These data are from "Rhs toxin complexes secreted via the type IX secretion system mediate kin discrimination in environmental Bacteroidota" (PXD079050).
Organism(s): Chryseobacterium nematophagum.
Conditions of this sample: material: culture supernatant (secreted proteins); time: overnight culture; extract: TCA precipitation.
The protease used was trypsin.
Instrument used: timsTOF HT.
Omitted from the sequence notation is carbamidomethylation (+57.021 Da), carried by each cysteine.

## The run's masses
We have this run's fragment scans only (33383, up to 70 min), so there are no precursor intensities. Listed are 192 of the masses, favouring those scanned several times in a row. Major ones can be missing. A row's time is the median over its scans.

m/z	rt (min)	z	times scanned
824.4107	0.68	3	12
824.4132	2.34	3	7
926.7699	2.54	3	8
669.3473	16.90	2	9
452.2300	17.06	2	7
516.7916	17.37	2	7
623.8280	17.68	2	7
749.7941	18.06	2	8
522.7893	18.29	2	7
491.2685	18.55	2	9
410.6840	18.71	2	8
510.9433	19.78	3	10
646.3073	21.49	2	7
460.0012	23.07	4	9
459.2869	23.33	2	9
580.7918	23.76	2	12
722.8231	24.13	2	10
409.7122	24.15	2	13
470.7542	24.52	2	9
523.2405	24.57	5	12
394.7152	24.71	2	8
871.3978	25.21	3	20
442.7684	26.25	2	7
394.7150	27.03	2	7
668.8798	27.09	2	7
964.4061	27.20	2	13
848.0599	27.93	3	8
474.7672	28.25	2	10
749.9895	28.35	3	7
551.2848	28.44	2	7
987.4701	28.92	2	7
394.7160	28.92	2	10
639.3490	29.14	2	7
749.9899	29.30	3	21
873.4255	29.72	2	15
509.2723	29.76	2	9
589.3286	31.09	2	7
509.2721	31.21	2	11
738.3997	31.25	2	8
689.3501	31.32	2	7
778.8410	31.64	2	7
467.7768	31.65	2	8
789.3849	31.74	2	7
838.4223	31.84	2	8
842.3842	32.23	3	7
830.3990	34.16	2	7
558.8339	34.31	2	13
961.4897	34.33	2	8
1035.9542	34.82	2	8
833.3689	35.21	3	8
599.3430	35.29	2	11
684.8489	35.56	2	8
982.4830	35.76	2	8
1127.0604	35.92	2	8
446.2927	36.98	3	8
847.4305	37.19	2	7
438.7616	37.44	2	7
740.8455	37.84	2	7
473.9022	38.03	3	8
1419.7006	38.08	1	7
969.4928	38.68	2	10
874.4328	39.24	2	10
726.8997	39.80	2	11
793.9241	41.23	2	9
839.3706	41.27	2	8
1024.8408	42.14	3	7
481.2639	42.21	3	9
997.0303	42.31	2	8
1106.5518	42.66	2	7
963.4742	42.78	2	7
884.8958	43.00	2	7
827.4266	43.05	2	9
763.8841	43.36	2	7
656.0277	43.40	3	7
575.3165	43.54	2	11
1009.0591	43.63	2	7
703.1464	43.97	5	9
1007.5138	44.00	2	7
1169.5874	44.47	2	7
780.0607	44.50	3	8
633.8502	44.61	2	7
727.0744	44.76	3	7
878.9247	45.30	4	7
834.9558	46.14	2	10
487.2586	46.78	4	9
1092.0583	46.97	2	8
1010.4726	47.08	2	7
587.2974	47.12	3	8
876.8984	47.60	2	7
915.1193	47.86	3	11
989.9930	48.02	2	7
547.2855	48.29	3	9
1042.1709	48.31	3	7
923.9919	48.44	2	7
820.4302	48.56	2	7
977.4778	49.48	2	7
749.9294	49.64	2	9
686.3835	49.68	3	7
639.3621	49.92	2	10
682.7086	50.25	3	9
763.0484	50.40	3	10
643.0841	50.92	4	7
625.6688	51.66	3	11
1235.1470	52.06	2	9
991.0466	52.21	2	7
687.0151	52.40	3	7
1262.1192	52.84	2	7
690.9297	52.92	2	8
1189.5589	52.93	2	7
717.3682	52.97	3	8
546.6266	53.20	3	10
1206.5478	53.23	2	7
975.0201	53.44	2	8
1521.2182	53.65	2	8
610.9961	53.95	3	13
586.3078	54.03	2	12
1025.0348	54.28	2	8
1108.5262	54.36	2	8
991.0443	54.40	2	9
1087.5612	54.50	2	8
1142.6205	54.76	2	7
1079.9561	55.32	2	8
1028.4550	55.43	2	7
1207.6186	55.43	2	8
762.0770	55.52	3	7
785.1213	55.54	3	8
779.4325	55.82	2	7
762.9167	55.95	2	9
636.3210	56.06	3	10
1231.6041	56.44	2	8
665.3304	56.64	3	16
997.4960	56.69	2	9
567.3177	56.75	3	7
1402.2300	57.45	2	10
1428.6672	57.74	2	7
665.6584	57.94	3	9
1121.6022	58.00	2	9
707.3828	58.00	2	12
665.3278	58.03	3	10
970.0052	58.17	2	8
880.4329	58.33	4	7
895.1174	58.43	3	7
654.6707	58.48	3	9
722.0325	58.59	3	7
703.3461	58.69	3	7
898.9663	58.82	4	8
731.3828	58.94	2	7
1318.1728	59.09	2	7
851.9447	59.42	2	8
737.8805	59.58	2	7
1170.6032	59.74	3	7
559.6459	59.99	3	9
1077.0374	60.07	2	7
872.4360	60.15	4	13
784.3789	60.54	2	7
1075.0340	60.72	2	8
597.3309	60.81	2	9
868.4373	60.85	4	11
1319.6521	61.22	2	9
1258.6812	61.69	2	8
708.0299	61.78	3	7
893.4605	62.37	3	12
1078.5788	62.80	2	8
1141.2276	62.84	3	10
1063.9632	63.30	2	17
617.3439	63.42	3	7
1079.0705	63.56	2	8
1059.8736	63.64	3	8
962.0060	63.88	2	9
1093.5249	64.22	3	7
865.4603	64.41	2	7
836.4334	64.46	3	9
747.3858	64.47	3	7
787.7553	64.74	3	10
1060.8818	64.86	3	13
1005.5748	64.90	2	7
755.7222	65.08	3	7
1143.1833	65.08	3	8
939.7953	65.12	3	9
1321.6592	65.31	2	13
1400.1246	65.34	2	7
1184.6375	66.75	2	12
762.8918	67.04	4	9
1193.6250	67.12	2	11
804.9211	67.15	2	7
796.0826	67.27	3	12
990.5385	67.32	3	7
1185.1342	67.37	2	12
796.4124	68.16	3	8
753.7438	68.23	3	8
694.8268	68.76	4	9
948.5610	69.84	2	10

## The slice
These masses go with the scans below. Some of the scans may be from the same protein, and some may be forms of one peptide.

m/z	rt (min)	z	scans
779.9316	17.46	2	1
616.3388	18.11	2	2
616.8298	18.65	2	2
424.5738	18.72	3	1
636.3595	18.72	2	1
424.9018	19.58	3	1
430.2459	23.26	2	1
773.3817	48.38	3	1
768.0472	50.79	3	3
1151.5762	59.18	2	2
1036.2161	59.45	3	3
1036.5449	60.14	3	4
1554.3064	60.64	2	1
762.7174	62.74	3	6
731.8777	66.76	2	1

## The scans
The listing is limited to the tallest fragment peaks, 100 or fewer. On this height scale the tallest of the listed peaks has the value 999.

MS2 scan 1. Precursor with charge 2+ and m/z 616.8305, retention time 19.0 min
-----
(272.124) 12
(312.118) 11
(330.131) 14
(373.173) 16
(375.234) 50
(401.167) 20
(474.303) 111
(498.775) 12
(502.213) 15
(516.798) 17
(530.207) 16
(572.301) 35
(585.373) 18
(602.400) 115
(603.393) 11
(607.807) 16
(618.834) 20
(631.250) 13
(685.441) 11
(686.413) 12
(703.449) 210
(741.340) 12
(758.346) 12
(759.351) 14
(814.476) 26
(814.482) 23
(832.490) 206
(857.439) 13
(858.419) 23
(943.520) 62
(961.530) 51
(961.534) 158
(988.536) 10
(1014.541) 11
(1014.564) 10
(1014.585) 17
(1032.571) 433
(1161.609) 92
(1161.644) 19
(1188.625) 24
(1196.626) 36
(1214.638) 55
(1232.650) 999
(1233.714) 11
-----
Putative peptide: AEAEQ(+0.98)TKVTVR
Conf.: near certain, 99%
Other contenders: n/a
Fragment matches: {"b3": 272.124, "int. EAE-H2O": 312.118, "int. EAE": 330.131, "a4": 373.173, "y3": 375.234, "b4": 401.167, "y4": 474.303, "a5": 502.213, "b5": 530.207, "y10-H2O++": 572.301, "y5-NH3": 585.373, "y5": 602.400, "b6": 631.250, "y6-H2O": 685.441, "y6-NH3": 686.413, "y6": 703.449, "b7-H2O": 741.340, "b7": 759.351, "y7-H2O": 814.476, "y7": 832.490, "b8": 858.419, "y8-H2O": 943.520, "y8": 961.530, "y9-H2O": 1014.564, "y9": 1032.571, "y10": 1161.609, "precursor": 1232.650}

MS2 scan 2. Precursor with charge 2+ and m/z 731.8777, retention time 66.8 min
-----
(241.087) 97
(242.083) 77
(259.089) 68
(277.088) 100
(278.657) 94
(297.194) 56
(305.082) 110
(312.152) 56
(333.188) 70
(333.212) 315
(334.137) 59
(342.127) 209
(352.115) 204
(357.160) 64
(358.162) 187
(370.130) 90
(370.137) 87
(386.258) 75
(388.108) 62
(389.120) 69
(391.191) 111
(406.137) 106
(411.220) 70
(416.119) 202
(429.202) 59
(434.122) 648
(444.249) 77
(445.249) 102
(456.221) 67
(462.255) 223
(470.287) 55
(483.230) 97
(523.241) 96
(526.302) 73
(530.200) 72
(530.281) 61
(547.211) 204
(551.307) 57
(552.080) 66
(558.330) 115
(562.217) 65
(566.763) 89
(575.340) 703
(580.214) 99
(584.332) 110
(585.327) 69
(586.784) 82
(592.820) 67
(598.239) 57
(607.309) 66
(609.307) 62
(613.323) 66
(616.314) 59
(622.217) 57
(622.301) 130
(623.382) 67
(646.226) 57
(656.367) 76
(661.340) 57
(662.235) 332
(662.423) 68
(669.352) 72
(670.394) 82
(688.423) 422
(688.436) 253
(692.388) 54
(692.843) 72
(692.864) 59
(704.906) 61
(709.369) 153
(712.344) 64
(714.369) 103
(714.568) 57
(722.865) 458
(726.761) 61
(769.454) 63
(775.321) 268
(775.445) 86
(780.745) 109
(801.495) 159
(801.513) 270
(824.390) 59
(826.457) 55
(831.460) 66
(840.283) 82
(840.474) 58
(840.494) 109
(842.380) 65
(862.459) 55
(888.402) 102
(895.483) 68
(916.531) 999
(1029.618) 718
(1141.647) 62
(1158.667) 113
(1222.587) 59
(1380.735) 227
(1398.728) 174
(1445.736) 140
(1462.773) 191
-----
Putative peptide: (+27.99)-M(+15.99)EELDLILESVK
Conf.: very likely, 85%
Other contenders: n/a
Fragment matches: {"a2": 277.088, "b2": 305.082, "y3": 333.212, "int. ELD": 358.162, "b3-H2O": 416.119, "b3": 434.122, "y4-H2O": 444.249, "y4": 462.255, "b4": 547.211, "y5": 575.340, "b5-CH4SO": 598.239, "b5": 662.235, "y6": 688.423, "precursor-H2O++": 722.865, "b6": 775.321, "y7": 801.513, "b7": 888.402, "y8": 916.531, "y9": 1029.618, "y10-NH3": 1141.647, "y10": 1158.667}

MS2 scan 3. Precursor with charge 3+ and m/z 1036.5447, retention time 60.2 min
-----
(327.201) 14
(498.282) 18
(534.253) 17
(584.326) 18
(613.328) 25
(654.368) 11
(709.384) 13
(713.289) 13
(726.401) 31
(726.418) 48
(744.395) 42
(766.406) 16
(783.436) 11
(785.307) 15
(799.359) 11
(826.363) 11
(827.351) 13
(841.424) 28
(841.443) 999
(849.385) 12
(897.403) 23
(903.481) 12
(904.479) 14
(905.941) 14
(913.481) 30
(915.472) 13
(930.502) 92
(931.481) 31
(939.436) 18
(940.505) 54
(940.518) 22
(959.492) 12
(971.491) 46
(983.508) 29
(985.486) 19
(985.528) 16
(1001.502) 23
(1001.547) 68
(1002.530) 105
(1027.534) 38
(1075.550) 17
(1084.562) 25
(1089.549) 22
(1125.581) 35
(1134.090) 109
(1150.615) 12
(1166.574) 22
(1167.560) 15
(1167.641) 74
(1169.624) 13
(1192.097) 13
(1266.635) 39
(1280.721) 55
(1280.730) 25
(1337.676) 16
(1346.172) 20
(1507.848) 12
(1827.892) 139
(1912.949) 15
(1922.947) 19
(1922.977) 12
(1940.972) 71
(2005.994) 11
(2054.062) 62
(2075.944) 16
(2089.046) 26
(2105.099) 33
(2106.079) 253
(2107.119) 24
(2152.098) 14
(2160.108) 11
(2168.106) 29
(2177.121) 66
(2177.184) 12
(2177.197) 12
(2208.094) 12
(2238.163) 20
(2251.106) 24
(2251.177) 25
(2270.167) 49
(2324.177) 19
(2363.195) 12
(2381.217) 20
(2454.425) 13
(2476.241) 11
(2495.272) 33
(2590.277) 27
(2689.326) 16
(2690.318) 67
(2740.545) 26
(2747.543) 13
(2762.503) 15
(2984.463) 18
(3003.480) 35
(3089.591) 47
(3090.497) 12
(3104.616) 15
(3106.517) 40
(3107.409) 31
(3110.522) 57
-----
Putative peptide: AIINSNLGFAPSNN(+0.98)GENIILNVPPLTEER
Conf.: toss-up, 40%
Other contenders: AIINSNLGFAPSN(+0.98)NGENIILNVPPLTEER (long shot, 30%)
Fragment matches under the best match: {"int. LNV": 327.201, "y4": 534.253, "y10++": 584.326, "b6": 613.328, "b7-NH3": 709.384, "b7": 726.418, "y6": 744.395, "b8-NH3": 766.406, "b8": 783.436, "y7": 841.443, "b9-NH3": 913.481, "b9": 930.502, "y8": 940.505, "b10": 1001.547, "y20++": 1089.549, "y10-NH3": 1150.615, "y10": 1167.641, "y11": 1280.721, "y13": 1507.848, "b18": 1827.892, "b19-H2O": 1922.947, "y17": 1922.977, "b19": 1940.972, "b20": 2054.062, "y19-H2O": 2089.046, "y20-H2O": 2160.108, "b21": 2168.106, "y23": 2495.272}

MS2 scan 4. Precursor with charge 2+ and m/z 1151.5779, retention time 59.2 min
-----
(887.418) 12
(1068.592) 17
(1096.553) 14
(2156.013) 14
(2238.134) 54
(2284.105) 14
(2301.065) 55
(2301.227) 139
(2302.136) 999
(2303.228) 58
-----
Putative peptide: M(+15.99)EELDLILESVKHDMDAAVK
Conf.: long shot, 30%
Other contenders: MEELDLILESVKHDM(+15.99)DAAVK (long shot, 30%)
Fragment matches under the best match: {"y10-NH3": 1096.553, "b19": 2156.013, "precursor": 2302.136}

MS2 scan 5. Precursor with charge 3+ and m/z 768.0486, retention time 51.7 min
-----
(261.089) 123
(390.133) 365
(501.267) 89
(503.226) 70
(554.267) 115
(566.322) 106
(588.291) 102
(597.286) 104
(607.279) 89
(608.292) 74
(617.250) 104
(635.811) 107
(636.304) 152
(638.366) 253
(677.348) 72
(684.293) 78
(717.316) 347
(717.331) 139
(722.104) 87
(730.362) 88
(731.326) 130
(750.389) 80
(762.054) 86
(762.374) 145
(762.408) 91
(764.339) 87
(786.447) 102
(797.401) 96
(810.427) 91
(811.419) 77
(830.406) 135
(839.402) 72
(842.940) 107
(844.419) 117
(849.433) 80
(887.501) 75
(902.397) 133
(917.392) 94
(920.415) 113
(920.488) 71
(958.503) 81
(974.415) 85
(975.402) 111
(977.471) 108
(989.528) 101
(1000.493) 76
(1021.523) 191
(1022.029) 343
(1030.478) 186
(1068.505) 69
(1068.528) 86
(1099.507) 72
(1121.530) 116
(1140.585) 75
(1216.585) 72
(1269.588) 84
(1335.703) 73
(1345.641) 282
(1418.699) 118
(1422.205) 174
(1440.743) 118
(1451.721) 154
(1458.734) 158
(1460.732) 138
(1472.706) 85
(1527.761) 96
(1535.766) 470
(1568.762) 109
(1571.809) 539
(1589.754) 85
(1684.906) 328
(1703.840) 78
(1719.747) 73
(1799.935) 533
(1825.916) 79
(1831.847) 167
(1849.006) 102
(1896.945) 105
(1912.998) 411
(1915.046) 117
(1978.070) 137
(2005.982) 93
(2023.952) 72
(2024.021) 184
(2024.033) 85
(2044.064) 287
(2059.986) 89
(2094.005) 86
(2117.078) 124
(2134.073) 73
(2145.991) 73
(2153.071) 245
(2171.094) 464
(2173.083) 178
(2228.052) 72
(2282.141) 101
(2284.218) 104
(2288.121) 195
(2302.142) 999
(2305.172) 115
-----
Putative peptide: MEELDLILESVKHDM(+15.99)DAAVK
Conf.: near certain, 99%
Other contenders: n/a
Fragment matches: {"b2": 261.089, "b3": 390.133, "b4": 503.226, "b6": 731.326, "precursor-H2O+++": 762.054, "precursor-NH3+++": 762.374, "y15++": 842.940, "b7": 844.419, "y8": 902.397, "y18-CH4SO++": 989.528, "y18++": 1021.523, "y18++ 13C": 1022.029, "b9-H2O": 1068.528, "y11": 1216.585, "y12": 1345.641, "y13-H2O": 1440.743, "y13": 1458.734, "y14": 1571.809, "y15": 1684.906, "y16": 1799.935, "y17-CH4SO": 1849.006, "y17": 1912.998, "y18-H2O": 2024.033, "y19-H2O": 2153.071, "y19": 2171.094, "precursor": 2302.142}

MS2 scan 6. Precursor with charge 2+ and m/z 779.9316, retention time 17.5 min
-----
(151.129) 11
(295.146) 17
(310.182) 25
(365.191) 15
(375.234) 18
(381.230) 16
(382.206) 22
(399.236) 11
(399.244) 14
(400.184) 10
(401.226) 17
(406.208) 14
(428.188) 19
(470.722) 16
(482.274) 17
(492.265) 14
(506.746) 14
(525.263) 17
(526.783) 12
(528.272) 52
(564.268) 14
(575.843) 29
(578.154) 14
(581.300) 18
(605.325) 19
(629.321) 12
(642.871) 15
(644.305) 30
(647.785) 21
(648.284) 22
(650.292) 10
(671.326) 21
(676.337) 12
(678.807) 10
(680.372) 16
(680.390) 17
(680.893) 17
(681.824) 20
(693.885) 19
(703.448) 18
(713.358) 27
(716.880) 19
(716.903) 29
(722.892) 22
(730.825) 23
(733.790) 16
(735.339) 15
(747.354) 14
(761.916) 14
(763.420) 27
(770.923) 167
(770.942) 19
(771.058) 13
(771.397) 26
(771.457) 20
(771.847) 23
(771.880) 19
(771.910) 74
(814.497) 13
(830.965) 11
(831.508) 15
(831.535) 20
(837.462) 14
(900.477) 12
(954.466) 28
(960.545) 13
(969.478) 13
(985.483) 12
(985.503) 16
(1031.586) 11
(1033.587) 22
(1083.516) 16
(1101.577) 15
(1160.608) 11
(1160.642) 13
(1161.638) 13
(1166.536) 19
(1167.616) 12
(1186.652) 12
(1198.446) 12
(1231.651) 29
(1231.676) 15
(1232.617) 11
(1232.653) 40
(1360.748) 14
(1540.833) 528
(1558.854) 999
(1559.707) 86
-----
Putative peptide: QAKAEAEQTKVTVR
Conf.: very likely, 90%
Other contenders: n/a
Fragment matches: {"b3-H2O": 310.182, "y3": 375.234, "b4-H2O": 381.230, "b4-NH3": 382.206, "b4": 399.236, "b9-NH3++": 470.722, "b5": 528.272, "b6-H2O": 581.300, "y12++": 680.390, "y12++ 13C": 680.893, "y6": 703.448, "precursor-H2O++": 770.923, "y7": 831.508, "y8": 960.545, "y9": 1031.586, "y10": 1160.642, "y10 13C": 1161.638, "b11-NH3": 1167.616, "y11": 1231.676, "precursor": 1558.854}

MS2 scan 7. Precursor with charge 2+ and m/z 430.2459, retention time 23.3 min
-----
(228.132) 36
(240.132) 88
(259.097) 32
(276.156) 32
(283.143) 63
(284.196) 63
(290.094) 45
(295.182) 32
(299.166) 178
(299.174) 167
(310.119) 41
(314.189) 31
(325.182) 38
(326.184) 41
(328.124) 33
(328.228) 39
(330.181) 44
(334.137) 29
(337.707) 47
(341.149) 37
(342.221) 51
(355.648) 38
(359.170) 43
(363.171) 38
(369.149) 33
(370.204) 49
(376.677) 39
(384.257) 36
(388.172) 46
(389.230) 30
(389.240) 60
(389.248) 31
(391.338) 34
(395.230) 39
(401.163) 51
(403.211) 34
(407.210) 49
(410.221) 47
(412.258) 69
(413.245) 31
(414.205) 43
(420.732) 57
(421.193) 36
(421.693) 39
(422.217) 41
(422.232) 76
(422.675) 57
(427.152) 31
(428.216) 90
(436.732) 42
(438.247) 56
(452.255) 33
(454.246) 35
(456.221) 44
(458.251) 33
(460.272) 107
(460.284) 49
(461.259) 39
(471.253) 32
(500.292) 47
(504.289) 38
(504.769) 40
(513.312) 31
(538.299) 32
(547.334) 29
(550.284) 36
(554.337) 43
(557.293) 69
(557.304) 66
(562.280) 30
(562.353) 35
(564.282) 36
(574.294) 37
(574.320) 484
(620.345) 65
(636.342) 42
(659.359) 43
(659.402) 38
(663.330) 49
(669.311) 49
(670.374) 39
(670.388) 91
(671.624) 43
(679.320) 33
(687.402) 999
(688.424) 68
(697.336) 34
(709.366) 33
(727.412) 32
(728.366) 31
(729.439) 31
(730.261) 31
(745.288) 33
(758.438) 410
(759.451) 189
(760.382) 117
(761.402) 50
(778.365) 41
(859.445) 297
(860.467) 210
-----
Putative peptide: TAINAIEK
Conf.: near certain, 99%
Other contenders: n/a
Fragment matches: {"y2": 276.156, "y3": 389.240, "int. INAI": 412.258, "int. NAIE": 428.216, "y4": 460.272, "b5": 471.253, "y5-NH3": 557.293, "y5": 574.320, "y6-NH3": 670.374, "y6": 687.402, "y7": 758.438}

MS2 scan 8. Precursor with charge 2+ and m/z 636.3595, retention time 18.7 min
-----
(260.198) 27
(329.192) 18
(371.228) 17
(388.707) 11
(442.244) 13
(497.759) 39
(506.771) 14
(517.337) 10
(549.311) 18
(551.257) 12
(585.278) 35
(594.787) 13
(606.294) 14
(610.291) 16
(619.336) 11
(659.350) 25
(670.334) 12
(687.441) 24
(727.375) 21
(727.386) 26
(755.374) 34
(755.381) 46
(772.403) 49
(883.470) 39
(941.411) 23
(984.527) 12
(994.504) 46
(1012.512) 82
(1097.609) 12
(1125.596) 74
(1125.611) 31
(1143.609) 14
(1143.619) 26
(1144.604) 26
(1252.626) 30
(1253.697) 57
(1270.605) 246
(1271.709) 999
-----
Putative peptide: NARQDGLKELK
Conf.: near certain, 99%
Other contenders: n/a
Fragment matches: {"y2": 260.198, "y3-H2O": 371.228, "b8++": 442.244, "b9-H2O++": 497.759, "b9++": 506.771, "y4": 517.337, "b5": 585.278, "y6": 687.441, "a7": 727.386, "b7": 755.381, "b8": 883.470, "a9": 984.527, "b9-H2O": 994.504, "b9": 1012.512, "a10": 1097.609, "b10": 1125.596, "precursor": 1271.709}

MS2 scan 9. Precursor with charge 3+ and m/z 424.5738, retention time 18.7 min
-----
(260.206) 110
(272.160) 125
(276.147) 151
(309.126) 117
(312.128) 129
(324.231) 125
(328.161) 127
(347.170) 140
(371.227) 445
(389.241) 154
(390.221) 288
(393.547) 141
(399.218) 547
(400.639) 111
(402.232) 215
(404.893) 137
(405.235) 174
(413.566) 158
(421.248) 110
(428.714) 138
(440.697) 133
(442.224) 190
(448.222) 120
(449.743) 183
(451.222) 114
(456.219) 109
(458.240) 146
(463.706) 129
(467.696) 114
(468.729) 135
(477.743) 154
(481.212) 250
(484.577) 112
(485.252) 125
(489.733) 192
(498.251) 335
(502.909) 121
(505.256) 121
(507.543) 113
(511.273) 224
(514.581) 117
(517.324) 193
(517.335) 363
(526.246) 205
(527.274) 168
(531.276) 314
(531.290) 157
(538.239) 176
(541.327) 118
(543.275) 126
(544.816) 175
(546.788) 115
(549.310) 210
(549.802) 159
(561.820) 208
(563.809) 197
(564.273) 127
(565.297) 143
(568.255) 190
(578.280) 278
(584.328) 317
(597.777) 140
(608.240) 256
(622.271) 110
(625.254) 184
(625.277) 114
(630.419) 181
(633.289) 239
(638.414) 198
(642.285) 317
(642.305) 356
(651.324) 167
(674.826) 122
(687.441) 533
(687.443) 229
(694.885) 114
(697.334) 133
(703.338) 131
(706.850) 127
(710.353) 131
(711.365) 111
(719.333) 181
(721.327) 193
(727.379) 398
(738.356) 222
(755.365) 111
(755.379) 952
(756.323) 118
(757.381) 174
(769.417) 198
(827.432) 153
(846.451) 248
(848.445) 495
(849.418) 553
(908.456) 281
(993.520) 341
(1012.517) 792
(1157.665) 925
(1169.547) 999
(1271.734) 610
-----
Same neutral mass as scan 8, at another charge and at about the same time. Shared peaks include scan 8's b7, b9, y4 and y6.
Putative peptide: NARQDGLKELK
Conf.: near certain, 99%
Other contenders: n/a
Fragment matches: {"y3-H2O": 371.227, "y3": 389.241, "b9-NH3++": 498.251, "y4": 517.335, "y5": 630.419, "y6": 687.441, "b7-NH3": 738.356, "b7": 755.379, "b9": 1012.517, "y10": 1157.665}

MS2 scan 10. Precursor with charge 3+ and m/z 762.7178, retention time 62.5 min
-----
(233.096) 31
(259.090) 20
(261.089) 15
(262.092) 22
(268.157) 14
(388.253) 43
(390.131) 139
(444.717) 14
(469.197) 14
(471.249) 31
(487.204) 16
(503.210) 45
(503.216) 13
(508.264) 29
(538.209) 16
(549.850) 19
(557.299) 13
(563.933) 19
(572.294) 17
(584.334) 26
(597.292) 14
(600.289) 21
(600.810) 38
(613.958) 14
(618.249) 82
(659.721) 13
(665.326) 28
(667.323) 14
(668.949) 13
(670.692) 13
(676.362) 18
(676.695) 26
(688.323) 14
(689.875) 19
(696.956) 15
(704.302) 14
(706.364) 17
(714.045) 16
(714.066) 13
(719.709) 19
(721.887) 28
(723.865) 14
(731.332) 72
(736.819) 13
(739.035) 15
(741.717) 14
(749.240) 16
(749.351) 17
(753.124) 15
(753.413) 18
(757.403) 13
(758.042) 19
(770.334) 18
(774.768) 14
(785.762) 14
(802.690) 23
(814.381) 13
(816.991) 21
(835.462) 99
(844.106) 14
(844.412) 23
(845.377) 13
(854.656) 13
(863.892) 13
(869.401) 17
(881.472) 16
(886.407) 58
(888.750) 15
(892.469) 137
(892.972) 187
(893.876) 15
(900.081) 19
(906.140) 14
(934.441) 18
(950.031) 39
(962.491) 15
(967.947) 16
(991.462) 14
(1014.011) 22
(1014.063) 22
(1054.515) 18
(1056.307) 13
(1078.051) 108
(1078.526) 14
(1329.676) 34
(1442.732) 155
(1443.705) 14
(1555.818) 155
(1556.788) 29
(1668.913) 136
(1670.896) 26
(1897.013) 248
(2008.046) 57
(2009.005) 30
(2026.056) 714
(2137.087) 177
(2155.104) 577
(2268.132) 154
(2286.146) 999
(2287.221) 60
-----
Against scan 5, this peptide measures about 15.99 Da lighter. Recurring here: scan 5's b2, b3, b4, b6 and b7. Shifted by that mass: that scan's y8 to 886.407, y13 to 1442.732, y14 to 1555.818, y15 to 1668.913, y17 to 1897.013.
Putative peptide: MEELDLILESVKHDMDAAVK
Conf.: near certain, 99%
Other contenders: n/a
Fragment matches: {"a2": 233.096, "b2": 261.089, "y4": 388.253, "b3": 390.131, "int. ELDL": 471.249, "int. EELD": 487.204, "b4": 503.216, "y10++": 557.299, "y11++": 600.810, "b5": 618.249, "y12++": 665.326, "b6": 731.332, "y7": 749.351, "b7": 844.412, "y8": 886.407, "y16++": 892.469, "y16++ 13C": 892.972, "y19++": 1078.051, "y13": 1442.732, "y14": 1555.818, "y15": 1668.913, "y17": 1897.013, "y18-H2O": 2008.046, "y18-NH3": 2009.005, "y18": 2026.056, "y19-H2O": 2137.087, "y19": 2155.104, "precursor": 2286.146}

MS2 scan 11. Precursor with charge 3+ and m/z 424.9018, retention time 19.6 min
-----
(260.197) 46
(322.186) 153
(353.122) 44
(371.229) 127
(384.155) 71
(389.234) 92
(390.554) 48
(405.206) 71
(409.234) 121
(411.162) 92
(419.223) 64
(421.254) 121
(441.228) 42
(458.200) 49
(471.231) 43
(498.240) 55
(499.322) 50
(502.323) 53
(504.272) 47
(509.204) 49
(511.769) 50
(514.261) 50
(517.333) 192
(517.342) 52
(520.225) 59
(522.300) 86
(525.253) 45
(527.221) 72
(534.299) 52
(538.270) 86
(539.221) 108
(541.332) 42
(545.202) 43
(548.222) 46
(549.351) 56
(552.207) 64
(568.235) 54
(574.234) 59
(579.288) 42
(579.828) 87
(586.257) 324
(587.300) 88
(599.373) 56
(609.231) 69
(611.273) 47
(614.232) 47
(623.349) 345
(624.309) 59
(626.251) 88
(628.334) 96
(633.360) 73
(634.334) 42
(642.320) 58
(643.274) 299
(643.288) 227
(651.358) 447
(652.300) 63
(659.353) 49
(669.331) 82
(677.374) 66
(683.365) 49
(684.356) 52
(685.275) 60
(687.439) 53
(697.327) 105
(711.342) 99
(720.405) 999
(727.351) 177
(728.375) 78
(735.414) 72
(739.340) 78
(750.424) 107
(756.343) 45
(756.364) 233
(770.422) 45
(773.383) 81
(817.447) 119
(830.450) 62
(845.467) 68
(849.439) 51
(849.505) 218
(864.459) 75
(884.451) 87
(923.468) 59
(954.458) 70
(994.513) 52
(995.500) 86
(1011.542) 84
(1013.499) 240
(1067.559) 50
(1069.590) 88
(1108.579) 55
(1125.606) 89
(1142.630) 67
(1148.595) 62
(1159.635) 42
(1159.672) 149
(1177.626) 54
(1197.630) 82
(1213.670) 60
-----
Against scan 8, this peptide measures about 0.98 Da heavier. The peaks in common include scan 8's y2, y4 and y6. Moved by the same mass: scan 8's b5 to 586.257, b7 to 756.364, b8 to 884.451, b9 to 1013.499.
Putative peptide: NARQ(+0.98)DGLKELK
Conf.: very likely, 90%
Other contenders: N(+0.98)ARQDGLKELK (long shot, 5%)
Fragment matches under the best match: {"y2": 260.197, "y3-H2O": 371.229, "y3": 389.234, "precursor-NH3+++": 419.223, "int. RQ(+0.98)DG": 458.200, "b4": 471.231, "y4-H2O": 499.322, "y4": 517.333, "y10++": 579.828, "b5": 586.257, "b6-NH3": 626.251, "b6": 643.274, "y6": 687.439, "b7-NH3": 739.340, "b7": 756.364, "b8": 884.451, "b9-H2O": 995.500, "b9": 1013.499, "y9-H2O": 1069.590, "b10-H2O": 1108.579}

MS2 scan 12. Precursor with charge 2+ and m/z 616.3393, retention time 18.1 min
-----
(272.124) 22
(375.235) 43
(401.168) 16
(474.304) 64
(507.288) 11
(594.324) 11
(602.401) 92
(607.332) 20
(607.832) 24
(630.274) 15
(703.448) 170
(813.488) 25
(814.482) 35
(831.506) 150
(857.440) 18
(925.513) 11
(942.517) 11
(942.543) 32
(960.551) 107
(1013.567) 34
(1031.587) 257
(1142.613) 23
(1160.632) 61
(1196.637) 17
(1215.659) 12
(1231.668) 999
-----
Compared with scan 1, the neutral mass is about 0.98 Da lighter. The peaks in common include that scan's b3, b4, y3, y4, y5 and y6. Shifted by that mass: that scan's b6 to 630.274, b8 to 857.440, y7 to 831.506, y8 to 960.551, y9 to 1031.587.
Putative peptide: AEAEQTKVTVR
Conf.: near certain, 99%
Other contenders: n/a
Fragment matches: {"b3": 272.124, "y3": 375.235, "b4": 401.168, "y4": 474.304, "y9-H2O++": 507.288, "y5": 602.401, "precursor-H2O++": 607.332, "precursor-H2O++ 13C": 607.832, "b6": 630.274, "y6": 703.448, "y7-H2O": 813.488, "y7-NH3": 814.482, "y7": 831.506, "b8": 857.440, "y8-H2O": 942.543, "y8": 960.551, "y9-H2O": 1013.567, "y9": 1031.587, "y10-H2O": 1142.613, "y10": 1160.632, "precursor": 1231.668}

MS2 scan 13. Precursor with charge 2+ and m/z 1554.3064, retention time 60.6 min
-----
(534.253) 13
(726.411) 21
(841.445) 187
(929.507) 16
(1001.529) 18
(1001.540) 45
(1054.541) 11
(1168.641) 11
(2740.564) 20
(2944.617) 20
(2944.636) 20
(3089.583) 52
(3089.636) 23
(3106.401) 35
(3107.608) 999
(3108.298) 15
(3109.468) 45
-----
Putative peptide: AIINSNLGFAPSNN(+0.98)GENIILNVPPLTEER
Conf.: long shot, 35%
Other contenders: AIINSNLGFAPSNNGEN(+0.98)IILNVPPLTEER (long shot, 10%); AIINSNLGFAPSN(+0.98)NGENIILNVPPLTEER (long shot, 5%)
Fragment matches under the best match: {"y4": 534.253, "b7": 726.411, "y7": 841.445, "b10": 1001.540, "y9": 1054.541, "precursor": 3107.608}

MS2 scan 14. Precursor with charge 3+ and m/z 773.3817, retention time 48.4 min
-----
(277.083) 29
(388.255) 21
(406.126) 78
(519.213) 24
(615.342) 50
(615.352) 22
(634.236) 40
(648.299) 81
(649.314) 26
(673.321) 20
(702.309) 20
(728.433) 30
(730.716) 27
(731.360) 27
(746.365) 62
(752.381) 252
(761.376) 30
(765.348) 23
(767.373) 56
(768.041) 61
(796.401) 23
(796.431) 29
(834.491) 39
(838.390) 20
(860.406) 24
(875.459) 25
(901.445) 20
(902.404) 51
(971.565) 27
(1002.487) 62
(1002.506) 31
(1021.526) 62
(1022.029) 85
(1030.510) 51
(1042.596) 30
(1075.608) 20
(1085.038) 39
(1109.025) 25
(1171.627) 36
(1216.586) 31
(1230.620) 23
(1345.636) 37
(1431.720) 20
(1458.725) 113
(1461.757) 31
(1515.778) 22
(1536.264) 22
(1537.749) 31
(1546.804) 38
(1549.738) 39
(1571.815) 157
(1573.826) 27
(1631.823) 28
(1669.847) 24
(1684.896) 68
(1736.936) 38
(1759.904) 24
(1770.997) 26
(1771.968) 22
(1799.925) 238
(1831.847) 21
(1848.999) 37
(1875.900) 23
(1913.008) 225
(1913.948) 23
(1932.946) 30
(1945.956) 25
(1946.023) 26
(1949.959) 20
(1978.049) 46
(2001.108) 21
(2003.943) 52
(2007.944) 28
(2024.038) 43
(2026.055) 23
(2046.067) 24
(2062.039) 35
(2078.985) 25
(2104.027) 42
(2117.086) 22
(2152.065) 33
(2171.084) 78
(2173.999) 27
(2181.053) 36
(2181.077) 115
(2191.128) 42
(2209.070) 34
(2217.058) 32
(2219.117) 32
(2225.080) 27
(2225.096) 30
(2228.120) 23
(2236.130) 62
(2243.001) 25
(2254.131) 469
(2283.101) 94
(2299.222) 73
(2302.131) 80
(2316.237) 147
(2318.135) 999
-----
Relative to scan 5, the neutral mass is about 16.00 Da heavier. The peaks in common include that scan's y12, y13, y14, y15, y16, y17, y18++ and y19. Moved by the same mass: that scan's b2 to 277.083, b3 to 406.126, b4 to 519.213, b7 to 860.406.
Putative peptide: M(+15.99)EELDLILESVKHDM(+15.99)DAAVK
Conf.: near certain, 99%
Other contenders: n/a
Fragment matches: {"b2": 277.083, "y4": 388.255, "b3": 406.126, "b4": 519.213, "b5": 634.236, "y12++": 673.321, "y7": 765.348, "precursor-H2O+++": 767.373, "b7": 860.406, "y8": 902.404, "y18++": 1021.526, "y18++ 13C": 1022.029, "y9": 1030.510, "y11": 1216.586, "y12": 1345.636, "y13": 1458.725, "y14": 1571.815, "y15": 1684.896, "y16": 1799.925, "y17-CH4SO": 1848.999, "y17": 1913.008, "y18-CH4SO": 1978.049, "y18-H2O": 2024.038, "y19": 2171.084, "precursor": 2318.135}

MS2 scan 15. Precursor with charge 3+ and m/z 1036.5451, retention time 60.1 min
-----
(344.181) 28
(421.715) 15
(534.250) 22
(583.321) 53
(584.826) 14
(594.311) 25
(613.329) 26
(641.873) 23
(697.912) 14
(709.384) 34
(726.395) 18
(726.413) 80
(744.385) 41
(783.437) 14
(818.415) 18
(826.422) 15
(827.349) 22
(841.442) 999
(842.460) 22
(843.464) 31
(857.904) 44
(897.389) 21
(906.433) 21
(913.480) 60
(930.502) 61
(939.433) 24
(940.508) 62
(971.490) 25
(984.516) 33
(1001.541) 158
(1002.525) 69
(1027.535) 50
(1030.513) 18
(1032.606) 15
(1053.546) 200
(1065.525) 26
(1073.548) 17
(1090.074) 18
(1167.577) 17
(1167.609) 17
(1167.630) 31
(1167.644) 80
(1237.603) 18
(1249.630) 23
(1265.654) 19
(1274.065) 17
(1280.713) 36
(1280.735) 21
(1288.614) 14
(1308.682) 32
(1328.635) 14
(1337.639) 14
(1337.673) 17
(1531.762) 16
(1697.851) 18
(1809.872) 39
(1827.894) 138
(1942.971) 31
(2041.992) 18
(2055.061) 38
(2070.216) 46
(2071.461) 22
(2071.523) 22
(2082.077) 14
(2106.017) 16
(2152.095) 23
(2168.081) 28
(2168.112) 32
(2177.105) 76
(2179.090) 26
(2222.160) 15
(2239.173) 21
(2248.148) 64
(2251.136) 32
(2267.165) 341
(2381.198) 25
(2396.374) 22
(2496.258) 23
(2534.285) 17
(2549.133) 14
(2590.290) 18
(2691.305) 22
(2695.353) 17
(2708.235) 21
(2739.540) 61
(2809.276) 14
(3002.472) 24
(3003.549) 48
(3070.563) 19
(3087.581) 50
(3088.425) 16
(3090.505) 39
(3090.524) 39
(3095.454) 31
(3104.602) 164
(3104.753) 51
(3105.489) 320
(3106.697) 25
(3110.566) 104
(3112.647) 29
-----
Putative peptide: AIINSNLGFAPSNN(+0.98)GENIILNVPPLTEER
Conf.: toss-up, 50%
Other contenders: AIINSNLGFAPSNNGENIILNVPPLTEER selected as M+1 (long shot, 15%); AIINSNLGFAPSNNGEN(+0.98)IILNVPPLTEER (long shot, 10%); AIINSNLGFAPSN(+0.98)NGENIILNVPPLTEER (long shot, 10%)
Fragment matches under the best match: {"int. LTE": 344.181, "y4": 534.250, "b6": 613.329, "b7-NH3": 709.384, "b7": 726.413, "y6": 744.385, "b8": 783.437, "y7": 841.442, "b9-NH3": 913.480, "b9": 930.502, "y8": 940.508, "b10-NH3": 984.516, "b10": 1001.541, "b12-H2O": 1167.609, "y10": 1167.630, "y11": 1280.713, "b18-H2O": 1809.872, "b18": 1827.894, "b21": 2168.112, "a22": 2239.173, "b22": 2267.165}

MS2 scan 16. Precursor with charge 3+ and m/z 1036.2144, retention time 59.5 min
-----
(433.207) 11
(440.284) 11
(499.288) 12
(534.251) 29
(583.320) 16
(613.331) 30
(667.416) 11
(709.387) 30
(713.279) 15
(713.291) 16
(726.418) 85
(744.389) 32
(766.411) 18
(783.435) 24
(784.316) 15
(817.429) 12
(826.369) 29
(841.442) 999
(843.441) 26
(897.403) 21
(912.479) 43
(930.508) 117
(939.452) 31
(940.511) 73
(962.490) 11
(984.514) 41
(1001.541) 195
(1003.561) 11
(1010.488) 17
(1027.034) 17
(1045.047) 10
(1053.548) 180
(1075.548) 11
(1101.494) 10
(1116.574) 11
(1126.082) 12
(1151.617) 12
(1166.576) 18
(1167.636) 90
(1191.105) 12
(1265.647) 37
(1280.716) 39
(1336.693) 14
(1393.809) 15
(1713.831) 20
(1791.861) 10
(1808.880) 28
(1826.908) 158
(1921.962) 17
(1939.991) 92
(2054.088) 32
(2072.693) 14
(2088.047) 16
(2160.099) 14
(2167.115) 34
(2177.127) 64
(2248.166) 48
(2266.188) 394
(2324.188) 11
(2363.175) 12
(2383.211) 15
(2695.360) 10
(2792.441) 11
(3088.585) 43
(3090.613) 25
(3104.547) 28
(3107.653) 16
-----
Putative peptide: AIINSNLGFAPSNNGENIILNVPPLTEER
Conf.: near certain, 99%
Other contenders: n/a
Fragment matches: {"y3": 433.207, "int. ILNV": 440.284, "b5": 499.288, "y4": 534.251, "b6": 613.331, "b7-NH3": 709.387, "b7": 726.418, "y6": 744.389, "b8-NH3": 766.411, "b8": 783.435, "y7": 841.442, "b9": 930.508, "y8": 940.511, "b10-NH3": 984.514, "b10": 1001.541, "y19++": 1053.548, "y10": 1167.636, "y22++": 1191.105, "y11": 1280.716, "y12": 1393.809, "b17": 1713.831, "b18-H2O": 1808.880, "b18": 1826.908, "b19": 1939.991, "y20-NH3": 2160.099, "b21": 2167.115, "y20": 2177.127, "b22-H2O": 2248.166, "b22": 2266.188, "y21": 2324.188, "y25": 2695.360}

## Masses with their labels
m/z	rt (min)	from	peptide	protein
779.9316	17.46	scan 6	QAKAEAEQTKVTVR	frr
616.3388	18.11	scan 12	AEAEQTKVTVR	frr
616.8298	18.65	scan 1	AEAEQ(+0.98)TKVTVR	frr
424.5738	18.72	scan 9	NARQDGLKELK	frr
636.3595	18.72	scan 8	NARQDGLKELK	frr
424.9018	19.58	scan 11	NARQ(+0.98)DGLKELK (site uncertain)	frr
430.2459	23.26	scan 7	TAINAIEK	frr
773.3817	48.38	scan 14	M(+15.99)EELDLILESVKHDM(+15.99)DAAVK	frr
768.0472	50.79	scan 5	MEELDLILESVKHDM(+15.99)DAAVK	frr
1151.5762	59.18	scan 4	M(+15.99)EELDLILESVKHDMDAAVK (only a guess)	frr, if the peptide is right
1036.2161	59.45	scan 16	AIINSNLGFAPSNNGENIILNVPPLTEER	frr
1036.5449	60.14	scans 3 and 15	AIINSNLGFAPSNN(+0.98)GENIILNVPPLTEER (modification uncertain)	frr
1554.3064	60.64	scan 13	AIINSNLGFAPSNN(+0.98)GENIILNVPPLTEER (only a guess)	frr, if the peptide is right
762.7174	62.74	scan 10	MEELDLILESVKHDMDAAVK	frr
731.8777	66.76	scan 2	(+27.99)-M(+15.99)EELDLILESVK	frr

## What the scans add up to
- Scans 1, 2, 5, 6, 7, 8, 9, 10, 11, 12, 14, 15 and 16: 7 peptides of Ribosome-recycling factor (frr, A0A3M7TGY0). These scans cover residues 1-20, 75-111 and 118-142 of its 184 residues. Scans 3, 4 and 13 may belong here too.